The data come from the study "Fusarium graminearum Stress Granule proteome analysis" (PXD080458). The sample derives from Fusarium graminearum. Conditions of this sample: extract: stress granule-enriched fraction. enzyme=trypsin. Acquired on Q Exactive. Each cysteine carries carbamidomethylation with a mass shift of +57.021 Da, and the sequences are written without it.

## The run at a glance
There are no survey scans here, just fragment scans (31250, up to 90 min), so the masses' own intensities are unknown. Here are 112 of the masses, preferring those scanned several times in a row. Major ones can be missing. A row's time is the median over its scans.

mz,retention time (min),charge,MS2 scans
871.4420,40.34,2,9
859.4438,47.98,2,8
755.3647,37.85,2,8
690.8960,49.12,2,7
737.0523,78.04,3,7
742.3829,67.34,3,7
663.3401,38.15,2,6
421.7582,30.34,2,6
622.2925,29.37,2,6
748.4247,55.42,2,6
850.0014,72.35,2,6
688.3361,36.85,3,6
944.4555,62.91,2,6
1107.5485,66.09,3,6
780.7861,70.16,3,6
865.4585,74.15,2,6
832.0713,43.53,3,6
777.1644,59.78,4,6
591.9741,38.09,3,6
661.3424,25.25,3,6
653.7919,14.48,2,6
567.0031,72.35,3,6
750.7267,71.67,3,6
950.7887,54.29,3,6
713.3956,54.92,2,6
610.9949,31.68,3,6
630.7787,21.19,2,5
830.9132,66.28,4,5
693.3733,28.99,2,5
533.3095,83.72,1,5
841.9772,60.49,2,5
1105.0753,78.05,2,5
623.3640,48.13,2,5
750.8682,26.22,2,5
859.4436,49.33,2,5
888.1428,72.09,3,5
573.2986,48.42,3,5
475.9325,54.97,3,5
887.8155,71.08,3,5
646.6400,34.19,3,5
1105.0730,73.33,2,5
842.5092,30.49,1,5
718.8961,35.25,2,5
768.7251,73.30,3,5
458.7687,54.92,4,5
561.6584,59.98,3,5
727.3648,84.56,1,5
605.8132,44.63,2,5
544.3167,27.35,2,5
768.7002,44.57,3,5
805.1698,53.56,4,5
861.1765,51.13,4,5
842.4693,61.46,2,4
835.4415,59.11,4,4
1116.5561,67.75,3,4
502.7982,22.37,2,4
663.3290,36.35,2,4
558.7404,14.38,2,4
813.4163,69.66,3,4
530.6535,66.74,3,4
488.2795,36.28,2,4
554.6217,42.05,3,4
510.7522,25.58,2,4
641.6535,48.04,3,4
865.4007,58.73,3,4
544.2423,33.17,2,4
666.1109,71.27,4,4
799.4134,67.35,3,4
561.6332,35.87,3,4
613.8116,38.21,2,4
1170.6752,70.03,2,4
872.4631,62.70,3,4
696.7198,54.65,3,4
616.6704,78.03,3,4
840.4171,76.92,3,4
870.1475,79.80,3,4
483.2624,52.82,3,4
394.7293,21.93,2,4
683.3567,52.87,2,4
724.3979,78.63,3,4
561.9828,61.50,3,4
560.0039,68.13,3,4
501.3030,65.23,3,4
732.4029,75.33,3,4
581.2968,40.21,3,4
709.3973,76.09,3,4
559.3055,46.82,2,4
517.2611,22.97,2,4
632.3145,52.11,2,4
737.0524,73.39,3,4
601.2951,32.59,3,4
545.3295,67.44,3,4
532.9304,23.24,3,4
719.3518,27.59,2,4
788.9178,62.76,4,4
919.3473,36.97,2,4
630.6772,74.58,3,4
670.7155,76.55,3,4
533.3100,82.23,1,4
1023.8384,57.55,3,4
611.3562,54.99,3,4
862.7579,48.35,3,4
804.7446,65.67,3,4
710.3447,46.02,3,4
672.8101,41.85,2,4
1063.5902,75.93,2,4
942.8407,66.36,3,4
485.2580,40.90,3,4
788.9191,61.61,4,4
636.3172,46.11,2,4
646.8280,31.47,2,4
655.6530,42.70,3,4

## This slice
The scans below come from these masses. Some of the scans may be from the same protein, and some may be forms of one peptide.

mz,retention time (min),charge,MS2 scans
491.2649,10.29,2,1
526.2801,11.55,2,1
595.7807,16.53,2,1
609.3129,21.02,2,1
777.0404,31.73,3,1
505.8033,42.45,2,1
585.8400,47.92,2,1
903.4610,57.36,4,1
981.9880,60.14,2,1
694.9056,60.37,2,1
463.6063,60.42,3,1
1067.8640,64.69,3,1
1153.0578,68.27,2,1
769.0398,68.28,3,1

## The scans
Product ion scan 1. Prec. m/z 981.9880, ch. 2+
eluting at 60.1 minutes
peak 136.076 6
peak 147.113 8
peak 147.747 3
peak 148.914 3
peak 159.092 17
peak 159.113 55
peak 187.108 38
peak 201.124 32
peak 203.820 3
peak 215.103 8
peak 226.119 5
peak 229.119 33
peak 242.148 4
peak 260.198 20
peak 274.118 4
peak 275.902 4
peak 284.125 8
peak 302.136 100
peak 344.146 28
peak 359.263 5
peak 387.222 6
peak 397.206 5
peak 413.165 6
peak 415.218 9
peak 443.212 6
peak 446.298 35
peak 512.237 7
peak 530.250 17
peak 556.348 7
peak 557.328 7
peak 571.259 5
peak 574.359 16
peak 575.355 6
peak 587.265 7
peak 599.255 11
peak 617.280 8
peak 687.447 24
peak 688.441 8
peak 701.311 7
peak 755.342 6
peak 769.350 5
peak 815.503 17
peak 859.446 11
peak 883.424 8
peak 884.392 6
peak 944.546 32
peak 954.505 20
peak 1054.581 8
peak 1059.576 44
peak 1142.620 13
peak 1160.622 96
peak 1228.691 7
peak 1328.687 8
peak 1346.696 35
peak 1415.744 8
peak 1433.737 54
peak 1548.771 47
Sequence: SVDLDSWTDEQLQSVLK
Conf.: near certain, 99%
Source protein: Arf-GAP domain-containing protein (FUG_LOCUS187985, A0A2H3FHR0, Gibberella zeae)
Annotation: 147.113 = y1, 159.092 = imm. W, 159.113 = a2, 187.108 = b2, 201.124 = internal DL-CO, 215.103 = internal VD, 229.119 = internal DL, 260.198 = y2, 274.118 = internal SW, 284.125 = b3-H2O, 302.136 = b3, 344.146 = internal DLD, 359.263 = y3, 397.206 = b4-H2O, 415.218 = b4, 446.298 = y4, 512.237 = b5-H2O, 530.250 = b5, 556.348 = y5-H2O, 557.328 = y5-NH3, 574.359 = y5, 617.280 = b6, 687.447 = y6, 815.503 = y7, 944.546 = y8, 1059.576 = y9, 1142.620 = y10-H2O, 1160.622 = y10, 1328.687 = y11-H2O, 1346.696 = y11, 1415.744 = y12-H2O, 1433.737 = y12, 1548.771 = y13

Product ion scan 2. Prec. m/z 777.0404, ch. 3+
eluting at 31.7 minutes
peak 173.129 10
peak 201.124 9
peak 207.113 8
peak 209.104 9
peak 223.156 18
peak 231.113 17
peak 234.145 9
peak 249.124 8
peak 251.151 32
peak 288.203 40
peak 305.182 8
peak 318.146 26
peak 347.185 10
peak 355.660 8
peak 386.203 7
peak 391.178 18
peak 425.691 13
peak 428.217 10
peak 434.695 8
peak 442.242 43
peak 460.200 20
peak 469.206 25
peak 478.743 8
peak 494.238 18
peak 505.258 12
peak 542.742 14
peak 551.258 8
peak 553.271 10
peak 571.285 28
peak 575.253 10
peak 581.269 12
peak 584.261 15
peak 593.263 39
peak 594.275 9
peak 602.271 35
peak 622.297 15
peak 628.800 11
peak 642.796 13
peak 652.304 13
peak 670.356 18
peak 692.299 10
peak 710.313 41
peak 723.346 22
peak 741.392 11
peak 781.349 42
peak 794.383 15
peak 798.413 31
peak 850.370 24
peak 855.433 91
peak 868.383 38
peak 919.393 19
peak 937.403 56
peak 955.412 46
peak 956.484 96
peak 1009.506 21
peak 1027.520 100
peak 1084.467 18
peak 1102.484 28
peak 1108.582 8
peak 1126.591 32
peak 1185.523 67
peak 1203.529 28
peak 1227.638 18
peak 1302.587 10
Sequence: HLNESEASSFTVATGGAVEHASK
Conf.: near certain, 99%
Source protein: Uncharacterized protein (MDCFG202_LOCUS97544, A0A4U9EL98, Gibberella zeae)
Annotation: 173.129 = internal TV-CO, 201.124 = internal TV, 209.104 = internal HA, 223.156 = a2, 231.113 = internal FT-H2O, 234.145 = y2, 249.124 = internal FT, 251.151 = b2, 305.182 = y3, 347.185 = b3-H2O, 355.660 = b6^2, 391.178 = b7^2, 425.691 = b8-H2O^2, 428.217 = y9^2, 434.695 = b8^2, 442.242 = y4, 469.206 = b9-H2O^2, 478.743 = y10^2, 494.238 = b4, 505.258 = y11-H2O^2, 542.742 = b10-H2O^2, 553.271 = y5-H2O, 571.285 = y5, 581.269 = b5, 593.263 = b11-H2O^2, 602.271 = b11^2, 642.796 = b12-H2O^2, 670.356 = y6, 692.299 = b6-H2O, 710.313 = b6, 741.392 = y7, 781.349 = b7, 798.413 = y8, 850.370 = b8-H2O, 855.433 = y9, 868.383 = b8, 937.403 = b9-H2O, 955.412 = b9, 956.484 = y10, 1009.506 = y11-H2O, 1027.520 = y11, 1084.467 = b10-H2O, 1102.484 = b10, 1108.582 = y12-H2O, 1126.591 = y12, 1185.523 = b11-H2O, 1203.529 = b11, 1227.638 = y13

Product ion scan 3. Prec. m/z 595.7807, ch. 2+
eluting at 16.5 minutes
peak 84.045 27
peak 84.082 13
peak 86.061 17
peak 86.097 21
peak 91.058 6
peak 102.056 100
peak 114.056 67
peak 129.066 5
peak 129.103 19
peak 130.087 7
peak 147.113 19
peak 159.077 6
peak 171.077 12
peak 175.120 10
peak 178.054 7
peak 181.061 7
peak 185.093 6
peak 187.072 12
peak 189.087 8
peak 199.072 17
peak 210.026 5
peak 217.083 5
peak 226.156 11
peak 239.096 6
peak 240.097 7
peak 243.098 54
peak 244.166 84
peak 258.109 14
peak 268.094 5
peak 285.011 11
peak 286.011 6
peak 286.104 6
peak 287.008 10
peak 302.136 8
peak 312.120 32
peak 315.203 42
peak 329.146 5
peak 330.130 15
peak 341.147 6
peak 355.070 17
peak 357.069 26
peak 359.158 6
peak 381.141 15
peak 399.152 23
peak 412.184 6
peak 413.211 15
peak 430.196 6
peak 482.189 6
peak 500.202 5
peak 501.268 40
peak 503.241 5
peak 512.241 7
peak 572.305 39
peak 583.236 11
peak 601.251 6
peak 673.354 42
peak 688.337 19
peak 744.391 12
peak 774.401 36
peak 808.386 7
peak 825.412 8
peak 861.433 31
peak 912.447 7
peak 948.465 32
Sequence: [Acetyl]-AESSTTAGEAPK
Conf.: near certain, 99%
Source protein: GPN-loop GTPase (FUG_LOCUS133222, A0A2H3GMB3, Gibberella zeae)
Annotation: 84.045 = imm. E-H2O, 84.082 = imm. K-NH3, 86.061 = a1, 102.056 = imm. E, 114.056 = b1, 129.066 = internal AG, 129.103 = y1-H2O, 130.087 = y1-NH3, 147.113 = y1, 159.077 = internal GE-CO, 171.077 = internal ST-H2O, 187.072 = internal GE, 189.087 = internal ST, 199.072 = internal ES-H2O, 217.083 = internal ES, 226.156 = y2-H2O, 240.097 = internal AGE-H2O, 243.098 = b2, 244.166 = y2, 258.109 = internal AGE, 302.136 = a3, 312.120 = b3-H2O, 315.203 = y3, 329.146 = internal AGEA, 330.130 = b3, 359.158 = internal TAGE, 399.152 = b4-H2O, 500.202 = b5-H2O, 501.268 = y5, 572.305 = y6, 601.251 = b6-H2O, 673.354 = y7, 774.401 = y8, 861.433 = y9, 948.465 = y10

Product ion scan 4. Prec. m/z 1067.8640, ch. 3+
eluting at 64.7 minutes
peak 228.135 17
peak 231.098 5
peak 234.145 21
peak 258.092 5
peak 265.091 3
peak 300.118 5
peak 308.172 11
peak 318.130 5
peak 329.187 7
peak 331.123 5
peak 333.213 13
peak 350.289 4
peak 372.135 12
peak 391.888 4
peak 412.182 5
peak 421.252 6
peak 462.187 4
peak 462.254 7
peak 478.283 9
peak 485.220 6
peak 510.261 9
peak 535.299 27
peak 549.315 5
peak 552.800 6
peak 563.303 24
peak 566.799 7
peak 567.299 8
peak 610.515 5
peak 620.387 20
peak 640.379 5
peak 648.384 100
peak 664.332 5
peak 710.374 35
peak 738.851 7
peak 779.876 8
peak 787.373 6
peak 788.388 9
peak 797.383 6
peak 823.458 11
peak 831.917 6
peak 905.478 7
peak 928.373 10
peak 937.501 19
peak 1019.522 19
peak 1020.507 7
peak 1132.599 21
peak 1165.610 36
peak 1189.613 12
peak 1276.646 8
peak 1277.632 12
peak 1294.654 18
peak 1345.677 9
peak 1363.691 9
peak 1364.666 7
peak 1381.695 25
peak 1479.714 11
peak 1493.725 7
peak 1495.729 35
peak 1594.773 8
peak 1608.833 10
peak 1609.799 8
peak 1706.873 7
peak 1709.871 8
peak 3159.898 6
Sequence: VQLHGIPCNLGSSETLNSEVENLFTEVSK
Conf.: near certain, 99%
Source protein: Uncharacterized protein (MDCFG202_LOCUS97544, A0A4U9EL98, Gibberella zeae)
Annotation: 228.135 = b2, 231.098 = internal ET, 234.145 = y2, 258.092 = internal PC, 300.118 = internal SET-H2O, 308.172 = internal LHG, 318.130 = internal SET, 331.123 = internal NSE, 333.213 = y3, 372.135 = internal PCN, 462.254 = y4, 478.283 = b4, 485.220 = internal IPCN, 510.261 = b9^2, 535.299 = b5, 563.303 = y5, 566.799 = b10^2, 567.299 = b10^2 isotope, 620.387 = a6, 648.384 = b6, 710.374 = y6, 788.388 = b15-H2O^2, 797.383 = b15^2, 823.458 = y7, 905.478 = b8, 937.501 = y8, 1019.522 = b9, 1132.599 = b10, 1165.610 = y10, 1189.613 = b11, 1276.646 = b12, 1277.632 = y11-NH3, 1294.654 = y11, 1345.677 = b13-H2O, 1363.691 = b13, 1364.666 = y12-NH3, 1381.695 = y12, 1495.729 = y13, 1608.833 = y14, 1706.873 = b16, 1709.871 = y15

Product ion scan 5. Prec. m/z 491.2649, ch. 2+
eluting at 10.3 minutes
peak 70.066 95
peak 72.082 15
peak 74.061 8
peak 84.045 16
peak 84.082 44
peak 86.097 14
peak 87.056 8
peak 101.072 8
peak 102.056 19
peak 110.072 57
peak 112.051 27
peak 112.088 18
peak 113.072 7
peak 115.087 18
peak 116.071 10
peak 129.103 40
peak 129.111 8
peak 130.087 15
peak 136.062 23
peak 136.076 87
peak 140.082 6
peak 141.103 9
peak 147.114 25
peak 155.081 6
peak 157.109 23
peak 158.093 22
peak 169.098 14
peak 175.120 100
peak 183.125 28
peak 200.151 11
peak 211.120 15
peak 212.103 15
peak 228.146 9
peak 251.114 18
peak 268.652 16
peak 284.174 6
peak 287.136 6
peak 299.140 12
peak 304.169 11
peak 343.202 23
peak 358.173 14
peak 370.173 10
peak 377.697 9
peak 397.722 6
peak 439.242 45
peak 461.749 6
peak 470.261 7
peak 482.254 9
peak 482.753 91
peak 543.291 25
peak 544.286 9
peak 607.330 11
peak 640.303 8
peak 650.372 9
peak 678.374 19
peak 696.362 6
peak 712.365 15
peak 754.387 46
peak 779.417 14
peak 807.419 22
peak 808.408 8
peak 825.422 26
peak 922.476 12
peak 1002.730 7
Sequence: RAPNPAAER
Conf.: near certain, 99%
Source protein: Arf-GAP domain-containing protein (FUG_LOCUS187985, A0A2H3FHR0, Gibberella zeae)
Annotation: 70.066 = imm. P, 84.045 = imm. E-H2O, 87.056 = imm. N, 102.056 = imm. E, 112.088 = imm. R-NH3, 129.111 = a1, 141.103 = internal AP-CO, 157.109 = y1-H2O, 158.093 = y1-NH3, 169.098 = internal AP, 175.120 = y1, 200.151 = a2, 211.120 = b2-NH3, 212.103 = internal PN, 228.146 = b2, 268.652 = b5^2, 287.136 = y2-NH3, 304.169 = b6^2, 358.173 = y3-NH3, 377.697 = y7^2, 439.242 = b4, 482.254 = precursor-H2O^2, 482.753 = precursor-NH3^2, 543.291 = y5, 607.330 = b6, 640.303 = y6-NH3, 650.372 = a7, 678.374 = b7, 754.387 = y7, 779.417 = a8, 807.419 = b8, 808.408 = y8-NH3, 825.422 = y8

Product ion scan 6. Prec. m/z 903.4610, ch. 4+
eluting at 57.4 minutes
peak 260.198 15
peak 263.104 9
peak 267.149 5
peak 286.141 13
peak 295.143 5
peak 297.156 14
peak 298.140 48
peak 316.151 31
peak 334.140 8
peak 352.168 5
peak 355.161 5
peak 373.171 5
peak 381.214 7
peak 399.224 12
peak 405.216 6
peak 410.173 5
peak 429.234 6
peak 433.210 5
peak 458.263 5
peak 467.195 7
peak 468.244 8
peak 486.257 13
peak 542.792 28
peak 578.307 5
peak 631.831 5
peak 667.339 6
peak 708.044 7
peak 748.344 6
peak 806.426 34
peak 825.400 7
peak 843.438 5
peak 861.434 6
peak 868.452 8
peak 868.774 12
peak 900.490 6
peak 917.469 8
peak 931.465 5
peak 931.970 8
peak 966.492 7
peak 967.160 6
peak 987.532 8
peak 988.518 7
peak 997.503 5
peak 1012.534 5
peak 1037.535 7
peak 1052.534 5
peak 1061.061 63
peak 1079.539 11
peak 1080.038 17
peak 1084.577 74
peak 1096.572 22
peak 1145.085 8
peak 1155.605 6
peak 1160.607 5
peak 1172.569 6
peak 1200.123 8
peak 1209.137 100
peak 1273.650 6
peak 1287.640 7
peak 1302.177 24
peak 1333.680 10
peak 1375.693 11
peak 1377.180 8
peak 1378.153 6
Sequence: DSLLGLDFFGEPQAPPRPASTTGTAPSGQSRPDLK
Conf.: near certain, 99%
Source protein: Arf-GAP domain-containing protein (FUG_LOCUS187985, A0A2H3FHR0, Gibberella zeae)
Annotation: 260.198 = y2, 263.104 = internal DF, 267.149 = internal FF-CO, 286.141 = internal GLD, 295.143 = internal FF, 297.156 = internal PQA, 298.140 = b3-H2O, 316.151 = b3, 334.140 = internal FGE, 352.168 = internal FFG, 355.161 = internal EPQ, 399.224 = internal LGLD, 410.173 = internal DFF, 429.234 = b4, 433.210 = internal GLDF, 458.263 = a5, 467.195 = internal DFFG, 468.244 = b5-H2O, 486.257 = b5, 542.792 = y10^2, 578.307 = y11^2, 806.426 = y24^3, 843.438 = b8-H2O, 861.434 = b8, 868.452 = y26^3, 900.490 = y8, 917.469 = y27^3, 966.492 = y28^3, 987.532 = y9, 1012.534 = y20^2, 1052.534 = y21-NH3^2, 1061.061 = y21^2, 1079.539 = b32^3, 1084.577 = y10, 1096.572 = y22^2, 1155.605 = y11, 1160.607 = y23^2, 1200.123 = y24-H2O^2, 1209.137 = y24^2, 1273.650 = y25^2, 1302.177 = y26^2, 1375.693 = y27^2

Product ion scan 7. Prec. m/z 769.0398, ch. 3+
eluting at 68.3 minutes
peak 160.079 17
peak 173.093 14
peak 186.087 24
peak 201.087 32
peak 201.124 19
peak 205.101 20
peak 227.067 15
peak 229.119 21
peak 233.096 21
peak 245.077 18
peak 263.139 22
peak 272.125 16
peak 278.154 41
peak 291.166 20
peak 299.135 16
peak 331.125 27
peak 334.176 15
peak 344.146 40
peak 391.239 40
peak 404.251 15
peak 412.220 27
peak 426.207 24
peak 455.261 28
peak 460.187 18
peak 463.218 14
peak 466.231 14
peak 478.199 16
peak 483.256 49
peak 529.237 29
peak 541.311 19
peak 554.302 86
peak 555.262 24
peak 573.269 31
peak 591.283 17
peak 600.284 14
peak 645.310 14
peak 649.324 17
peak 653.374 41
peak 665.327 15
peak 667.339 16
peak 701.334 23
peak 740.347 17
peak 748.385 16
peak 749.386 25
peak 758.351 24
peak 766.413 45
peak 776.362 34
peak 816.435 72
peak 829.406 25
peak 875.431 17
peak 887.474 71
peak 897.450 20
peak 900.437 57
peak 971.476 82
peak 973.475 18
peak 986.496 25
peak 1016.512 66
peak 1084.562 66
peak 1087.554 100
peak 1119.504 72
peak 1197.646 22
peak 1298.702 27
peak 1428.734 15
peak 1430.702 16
Sequence: MTTGSIGQVEDVAEAYVYLMK
Conf.: near certain, 99%
Source protein: Uncharacterized protein (MDCFG202_LOCUS97544, A0A4U9EL98, Gibberella zeae)
Annotation: 173.093 = internal AE-CO, 186.087 = internal GQ, 201.087 = internal AE, 201.124 = internal SI, 205.101 = a2, 227.067 = internal ED-H2O, 229.119 = internal VE, 233.096 = b2, 245.077 = internal ED, 263.139 = internal YV, 272.125 = internal AEA, 278.154 = y2, 334.176 = internal AYV, 344.146 = internal VED, 391.239 = y3, 426.207 = internal YVY, 460.187 = b5-H2O, 463.218 = internal EAYV, 478.199 = b5, 554.302 = y4, 573.269 = b6-H2O, 591.283 = b6, 653.374 = y5, 758.351 = b8-H2O, 776.362 = b8, 816.435 = y6, 875.431 = b9, 887.474 = y7, 986.496 = y18^2, 1016.512 = y8, 1087.554 = y9, 1119.504 = b11, 1430.702 = y12

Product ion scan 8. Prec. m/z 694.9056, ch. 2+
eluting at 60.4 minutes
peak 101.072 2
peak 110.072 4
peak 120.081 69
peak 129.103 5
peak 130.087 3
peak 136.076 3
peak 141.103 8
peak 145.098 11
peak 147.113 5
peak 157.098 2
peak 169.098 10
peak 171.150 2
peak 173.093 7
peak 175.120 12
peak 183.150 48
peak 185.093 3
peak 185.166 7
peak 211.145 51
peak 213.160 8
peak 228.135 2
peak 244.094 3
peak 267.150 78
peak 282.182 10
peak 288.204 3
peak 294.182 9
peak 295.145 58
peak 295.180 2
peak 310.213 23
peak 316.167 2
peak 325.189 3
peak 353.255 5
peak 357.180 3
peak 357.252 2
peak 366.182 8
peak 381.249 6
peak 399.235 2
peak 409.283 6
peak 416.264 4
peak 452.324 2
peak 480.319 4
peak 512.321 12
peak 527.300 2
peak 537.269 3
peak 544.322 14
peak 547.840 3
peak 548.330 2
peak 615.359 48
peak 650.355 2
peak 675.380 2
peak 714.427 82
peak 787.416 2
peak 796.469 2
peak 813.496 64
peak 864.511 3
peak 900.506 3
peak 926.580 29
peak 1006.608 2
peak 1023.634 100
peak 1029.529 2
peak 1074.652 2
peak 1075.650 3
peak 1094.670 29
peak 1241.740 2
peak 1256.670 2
Sequence: FFAPLVVAQQLR
Conf.: near certain, 99%
Source protein: Uncharacterized protein (MDCFG202_LOCUS97544, A0A4U9EL98, Gibberella zeae)
Annotation: 101.072 = imm. Q, 120.081 = imm. F, 141.103 = internal AP-CO, 169.098 = internal AP, 175.120 = y1, 183.150 = internal PL-CO, 185.166 = internal LV-CO, 211.145 = internal PL, 213.160 = internal LV, 267.150 = a2, 282.182 = internal APL, 288.204 = y2, 295.145 = b2, 310.213 = internal PLV, 316.167 = internal FAP, 366.182 = b3, 381.249 = internal APLV, 399.235 = y3-NH3, 409.283 = internal PLVV, 416.264 = y3, 480.319 = internal PLVVA, 512.321 = y9^2, 527.300 = y4-NH3, 544.322 = y4, 547.840 = y10^2, 615.359 = y5, 714.427 = y6, 796.469 = y7-NH3, 813.496 = y7, 926.580 = y8, 1006.608 = y9-NH3, 1023.634 = y9, 1094.670 = y10, 1241.740 = y11

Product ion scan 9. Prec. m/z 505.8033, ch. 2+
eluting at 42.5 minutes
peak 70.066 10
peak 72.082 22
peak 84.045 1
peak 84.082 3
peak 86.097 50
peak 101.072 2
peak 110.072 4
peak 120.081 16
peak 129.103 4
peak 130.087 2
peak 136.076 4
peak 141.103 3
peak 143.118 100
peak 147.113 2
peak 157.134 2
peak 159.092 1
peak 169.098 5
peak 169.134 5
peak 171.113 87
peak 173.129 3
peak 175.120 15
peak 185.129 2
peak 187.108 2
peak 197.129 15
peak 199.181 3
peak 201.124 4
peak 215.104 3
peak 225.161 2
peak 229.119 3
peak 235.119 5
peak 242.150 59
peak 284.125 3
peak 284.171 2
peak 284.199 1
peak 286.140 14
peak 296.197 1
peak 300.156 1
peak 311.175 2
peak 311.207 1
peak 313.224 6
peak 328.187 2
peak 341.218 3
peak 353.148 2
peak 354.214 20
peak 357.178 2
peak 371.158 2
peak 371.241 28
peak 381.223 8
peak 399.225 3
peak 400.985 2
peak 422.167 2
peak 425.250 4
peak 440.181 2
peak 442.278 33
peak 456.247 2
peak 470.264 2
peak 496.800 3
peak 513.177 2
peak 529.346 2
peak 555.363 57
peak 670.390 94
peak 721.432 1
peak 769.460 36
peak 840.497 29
Sequence: GLAVDLAPVR
Conf.: near certain, 99%
Source protein: Uncharacterized protein (MDCFG202_LOCUS97544, A0A4U9EL98, Gibberella zeae)
Annotation: 70.066 = imm. P, 72.082 = imm. V, 86.097 = imm. L/I, 141.103 = internal AP-CO, 143.118 = a2, 157.134 = internal LA-CO, 169.098 = internal AP, 169.134 = internal PV-CO, 171.113 = b2, 175.120 = y1, 185.129 = internal LA, 187.108 = internal VD-CO, 197.129 = internal PV, 201.124 = internal DL-CO, 215.104 = internal VD, 229.119 = internal DL, 242.150 = b3, 284.199 = internal LAV, 286.140 = internal AVD, 300.156 = internal DLA, 313.224 = a4, 328.187 = internal VDL, 341.218 = b4, 354.214 = y3-NH3, 371.241 = y3, 399.225 = internal LAVD, 425.250 = y4-NH3, 442.278 = y4, 456.247 = b5, 496.800 = precursor-H2O^2, 555.363 = y5, 670.390 = y6, 769.460 = y7, 840.497 = y8

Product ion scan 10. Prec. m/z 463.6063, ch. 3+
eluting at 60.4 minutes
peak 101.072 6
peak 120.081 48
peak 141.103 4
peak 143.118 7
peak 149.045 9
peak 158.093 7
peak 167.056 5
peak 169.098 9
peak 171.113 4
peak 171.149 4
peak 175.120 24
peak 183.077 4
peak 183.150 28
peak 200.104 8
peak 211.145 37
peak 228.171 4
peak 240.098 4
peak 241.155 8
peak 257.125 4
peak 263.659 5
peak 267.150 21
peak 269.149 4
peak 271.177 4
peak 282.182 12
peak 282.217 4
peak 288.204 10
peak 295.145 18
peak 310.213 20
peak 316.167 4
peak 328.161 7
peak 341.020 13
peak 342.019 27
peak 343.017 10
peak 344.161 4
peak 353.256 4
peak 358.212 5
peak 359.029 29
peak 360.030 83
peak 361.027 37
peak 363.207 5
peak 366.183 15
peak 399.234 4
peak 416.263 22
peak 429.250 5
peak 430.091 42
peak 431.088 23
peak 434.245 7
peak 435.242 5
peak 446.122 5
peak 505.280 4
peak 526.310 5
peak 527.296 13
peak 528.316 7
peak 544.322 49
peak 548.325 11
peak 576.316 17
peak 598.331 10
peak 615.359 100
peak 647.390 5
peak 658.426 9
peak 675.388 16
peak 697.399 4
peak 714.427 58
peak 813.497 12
Same neutral mass as scan 8, at another charge and at about the same time. Shared peaks include scan 8's b3, y1, y2, y3, y4, y5, y6 and y7.
Sequence: FFAPLVVAQQLR
Conf.: near certain, 99%
Source protein: Uncharacterized protein (MDCFG202_LOCUS97544, A0A4U9EL98, Gibberella zeae)
Annotation: 101.072 = imm. Q, 120.081 = imm. F, 141.103 = internal AP-CO, 143.118 = internal VA-CO, 158.093 = y1-NH3, 169.098 = internal AP, 171.113 = internal VA, 175.120 = y1, 183.150 = internal PL-CO, 200.104 = internal AQ, 211.145 = internal PL, 257.125 = internal QQ, 267.150 = a2, 271.177 = y2-NH3, 282.182 = internal APL, 288.204 = y2, 295.145 = b2, 310.213 = internal PLV, 316.167 = internal FAP, 328.161 = internal AQQ, 366.183 = b3, 399.234 = y3-NH3, 416.263 = y3, 429.250 = internal FAPL, 526.310 = y4-H2O, 527.296 = y4-NH3, 544.322 = y4, 548.325 = a5, 576.316 = b5, 598.331 = y5-NH3, 615.359 = y5, 647.390 = a6, 675.388 = b6, 697.399 = y6-NH3, 714.427 = y6, 813.497 = y7

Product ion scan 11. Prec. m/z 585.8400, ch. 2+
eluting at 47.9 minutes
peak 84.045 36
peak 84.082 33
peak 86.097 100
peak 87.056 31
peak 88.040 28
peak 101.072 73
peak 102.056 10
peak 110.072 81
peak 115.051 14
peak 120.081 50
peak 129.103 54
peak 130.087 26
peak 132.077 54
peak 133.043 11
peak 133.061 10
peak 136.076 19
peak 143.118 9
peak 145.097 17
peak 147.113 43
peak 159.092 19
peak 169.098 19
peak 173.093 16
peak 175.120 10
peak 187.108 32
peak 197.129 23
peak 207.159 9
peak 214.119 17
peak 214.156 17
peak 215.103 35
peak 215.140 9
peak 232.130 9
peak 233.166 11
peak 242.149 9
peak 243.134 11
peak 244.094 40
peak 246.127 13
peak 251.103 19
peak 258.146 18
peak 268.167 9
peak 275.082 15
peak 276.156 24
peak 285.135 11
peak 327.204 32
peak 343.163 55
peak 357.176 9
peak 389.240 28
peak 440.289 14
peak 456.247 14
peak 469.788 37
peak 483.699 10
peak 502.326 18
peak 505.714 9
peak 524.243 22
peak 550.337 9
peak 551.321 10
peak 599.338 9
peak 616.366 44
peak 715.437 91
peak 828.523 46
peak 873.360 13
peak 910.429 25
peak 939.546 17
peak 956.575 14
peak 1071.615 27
Sequence: VDQIVNLLEK
Conf.: near certain, 99%
Source protein: GPN-loop GTPase (FUG_LOCUS133222, A0A2H3GMB3, Gibberella zeae)
Annotation: 84.045 = imm. E-H2O, 84.082 = imm. K-NH3, 86.097 = imm. L/I, 87.056 = imm. N, 88.040 = imm. D, 101.072 = imm. Q, 102.056 = imm. E, 129.103 = y1-H2O, 130.087 = y1-NH3, 147.113 = y1, 187.108 = a2, 214.119 = internal VN, 214.156 = internal QI-CO, 215.103 = b2, 215.140 = internal LE-CO, 242.149 = internal QI, 243.134 = internal LE, 244.094 = internal DQ, 258.146 = y2-H2O, 276.156 = y2, 327.204 = internal IVN, 343.163 = b3, 357.176 = internal DQI, 389.240 = y3, 440.289 = internal IVNL, 456.247 = b4, 469.788 = y8-H2O^2, 502.326 = y4, 599.338 = y5-NH3, 616.366 = y5, 715.437 = y6, 828.523 = y7, 939.546 = y8-NH3, 956.575 = y8, 1071.615 = y9

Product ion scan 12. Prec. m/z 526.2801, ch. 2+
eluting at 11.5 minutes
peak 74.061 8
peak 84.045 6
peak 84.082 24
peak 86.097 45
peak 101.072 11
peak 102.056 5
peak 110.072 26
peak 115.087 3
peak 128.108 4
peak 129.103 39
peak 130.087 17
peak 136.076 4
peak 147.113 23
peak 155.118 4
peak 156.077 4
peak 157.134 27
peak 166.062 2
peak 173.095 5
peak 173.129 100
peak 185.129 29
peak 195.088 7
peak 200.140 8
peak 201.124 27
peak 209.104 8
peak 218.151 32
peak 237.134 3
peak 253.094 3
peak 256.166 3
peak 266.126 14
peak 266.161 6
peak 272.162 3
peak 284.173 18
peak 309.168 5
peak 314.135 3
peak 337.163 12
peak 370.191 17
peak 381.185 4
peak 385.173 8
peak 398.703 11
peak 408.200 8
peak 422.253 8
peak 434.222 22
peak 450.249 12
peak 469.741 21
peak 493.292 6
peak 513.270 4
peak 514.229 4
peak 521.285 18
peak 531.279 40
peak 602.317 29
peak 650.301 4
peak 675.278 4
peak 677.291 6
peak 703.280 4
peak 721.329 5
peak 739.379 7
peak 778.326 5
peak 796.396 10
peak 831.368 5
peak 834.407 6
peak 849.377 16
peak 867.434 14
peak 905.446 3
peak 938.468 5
Sequence: LAAGHAPSEAK
Conf.: near certain, 99%
Source protein: Arf-GAP domain-containing protein (FUG_LOCUS187985, A0A2H3FHR0, Gibberella zeae)
Annotation: 84.045 = imm. E-H2O, 84.082 = imm. K-NH3, 86.097 = imm. L/I, 102.056 = imm. E, 110.072 = imm. H, 129.103 = y1-H2O, 130.087 = y1-NH3, 147.113 = y1, 157.134 = a2, 185.129 = b2, 195.088 = internal GH, 200.140 = y2-H2O, 201.124 = y2-NH3, 209.104 = internal HA, 218.151 = y2, 256.166 = b3, 266.126 = internal AGH, 314.135 = internal PSE, 337.163 = internal AAGH, 370.191 = y7^2, 385.173 = internal APSE, 398.703 = y8^2, 422.253 = a5, 434.222 = y4, 450.249 = b5, 469.741 = y10^2, 493.292 = a6, 513.270 = y5-H2O, 521.285 = b6, 531.279 = y5, 602.317 = y6, 739.379 = y7, 796.396 = y8, 834.407 = b9, 867.434 = y9, 905.446 = b10, 938.468 = y10

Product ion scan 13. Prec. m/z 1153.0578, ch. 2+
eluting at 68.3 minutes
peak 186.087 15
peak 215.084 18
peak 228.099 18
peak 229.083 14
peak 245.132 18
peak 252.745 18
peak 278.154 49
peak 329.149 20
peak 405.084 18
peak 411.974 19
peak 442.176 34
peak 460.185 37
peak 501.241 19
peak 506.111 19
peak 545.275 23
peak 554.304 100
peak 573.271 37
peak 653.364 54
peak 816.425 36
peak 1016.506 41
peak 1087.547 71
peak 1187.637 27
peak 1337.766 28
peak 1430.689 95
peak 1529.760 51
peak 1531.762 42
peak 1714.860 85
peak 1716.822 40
The same neutral mass as scan 7, at another charge and at about the same time. Shared peaks include scan 7's y2, y4, y5, y6, y8, y9 and y12.
Sequence: MTTGSIGQVEDVAEAYVYLMK
Conf.: very likely, 90%
Source protein: Uncharacterized protein (MDCFG202_LOCUS97544, A0A4U9EL98, Gibberella zeae)
Annotation: 186.087 = internal GQ, 215.084 = b2-H2O, 245.132 = internal LM, 278.154 = y2, 460.185 = b5-H2O, 554.304 = y4, 573.271 = b6-H2O, 653.364 = y5, 816.425 = y6, 1016.506 = y8, 1087.547 = y9, 1430.689 = y12, 1529.760 = y13, 1714.860 = y15

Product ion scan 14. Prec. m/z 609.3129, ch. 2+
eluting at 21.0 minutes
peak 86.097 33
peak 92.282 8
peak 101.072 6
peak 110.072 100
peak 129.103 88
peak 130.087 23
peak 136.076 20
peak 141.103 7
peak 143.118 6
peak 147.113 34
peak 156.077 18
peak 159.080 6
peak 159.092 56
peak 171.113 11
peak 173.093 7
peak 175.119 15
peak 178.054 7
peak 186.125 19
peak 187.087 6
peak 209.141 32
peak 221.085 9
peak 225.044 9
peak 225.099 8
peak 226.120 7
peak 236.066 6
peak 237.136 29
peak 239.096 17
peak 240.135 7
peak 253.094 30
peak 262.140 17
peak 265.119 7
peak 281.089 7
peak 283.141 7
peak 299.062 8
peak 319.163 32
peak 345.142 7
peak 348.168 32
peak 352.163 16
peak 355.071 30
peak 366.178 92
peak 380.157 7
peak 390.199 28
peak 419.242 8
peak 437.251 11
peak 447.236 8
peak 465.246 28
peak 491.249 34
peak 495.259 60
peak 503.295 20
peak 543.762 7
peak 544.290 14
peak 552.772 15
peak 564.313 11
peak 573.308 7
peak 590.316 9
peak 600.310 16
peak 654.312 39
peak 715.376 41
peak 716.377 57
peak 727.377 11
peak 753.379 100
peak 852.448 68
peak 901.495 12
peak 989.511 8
Sequence: LDHVVYTAGDK
Conf.: near certain, 99%
Source protein: Uncharacterized protein (MDCFG202_LOCUS97544, A0A4U9EL98, Gibberella zeae)
Annotation: 86.097 = imm. L/I, 110.072 = imm. H, 129.103 = y1-H2O, 130.087 = y1-NH3, 136.076 = imm. Y, 147.113 = y1, 173.093 = internal TA, 209.141 = internal HV-CO, 225.099 = internal DH-CO, 237.136 = internal HV, 253.094 = internal DH, 262.140 = y2, 265.119 = internal YT, 319.163 = y3, 345.142 = internal TAGD, 348.168 = b3-H2O, 352.163 = internal DHV, 366.178 = b3, 390.199 = y4, 437.251 = a4, 447.236 = b4-H2O, 465.246 = b4, 491.249 = y5, 495.259 = y9^2, 543.762 = y10-H2O^2, 552.772 = y10^2, 564.313 = b5, 600.310 = precursor-H2O^2, 654.312 = y6, 727.377 = b6, 753.379 = y7, 852.448 = y8, 989.511 = y9

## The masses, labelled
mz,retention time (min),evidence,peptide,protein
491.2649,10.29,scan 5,RAPNPAAER,Arf-GAP domain-containing protein (A0A2H3FHR0)
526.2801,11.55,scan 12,LAAGHAPSEAK,Arf-GAP domain-containing protein (A0A2H3FHR0)
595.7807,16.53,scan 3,[Acetyl]-AESSTTAGEAPK,GPN-loop GTPase (A0A2H3GMB3)
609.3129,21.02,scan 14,LDHVVYTAGDK,Uncharacterized protein (A0A4U9EL98)
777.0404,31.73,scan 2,HLNESEASSFTVATGGAVEHASK,Uncharacterized protein (A0A4U9EL98)
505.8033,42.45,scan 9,GLAVDLAPVR,Uncharacterized protein (A0A4U9EL98)
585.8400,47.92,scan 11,VDQIVNLLEK,GPN-loop GTPase (A0A2H3GMB3)
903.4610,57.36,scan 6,DSLLGLDFFGEPQAPPRPASTTGTAPSGQSRPDLK,Arf-GAP domain-containing protein (A0A2H3FHR0)
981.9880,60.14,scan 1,SVDLDSWTDEQLQSVLK,Arf-GAP domain-containing protein (A0A2H3FHR0)
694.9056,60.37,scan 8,FFAPLVVAQQLR,Uncharacterized protein (A0A4U9EL98)
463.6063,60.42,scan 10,FFAPLVVAQQLR,Uncharacterized protein (A0A4U9EL98)
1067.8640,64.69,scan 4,VQLHGIPCNLGSSETLNSEVENLFTEVSK,Uncharacterized protein (A0A4U9EL98)
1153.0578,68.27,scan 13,MTTGSIGQVEDVAEAYVYLMK,Uncharacterized protein (A0A4U9EL98)
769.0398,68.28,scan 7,MTTGSIGQVEDVAEAYVYLMK,Uncharacterized protein (A0A4U9EL98)

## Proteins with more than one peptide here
- Scans 1, 5, 6 and 12: 4 peptides of Arf-GAP domain-containing protein (FUG_LOCUS187985, A0A2H3FHR0, Gibberella zeae). These scans cover residues 4-12, 72-88, 102-112 and 220-254 of its 557 residues.
- Scans 2, 4, 7, 8, 9, 10, 13 and 14: 6 peptides of Uncharacterized protein (MDCFG202_LOCUS97544, A0A4U9EL98, Gibberella zeae). These scans cover residues 68-96, 100-110, 132-143, 145-167, 185-194 and 228-248 of its 266 residues.
- Scans 3 and 11: 2 peptides of GPN-loop GTPase (FUG_LOCUS133222, A0A2H3GMB3, Gibberella zeae). These scans cover residues 2-13 and 101-110 of its 388 residues.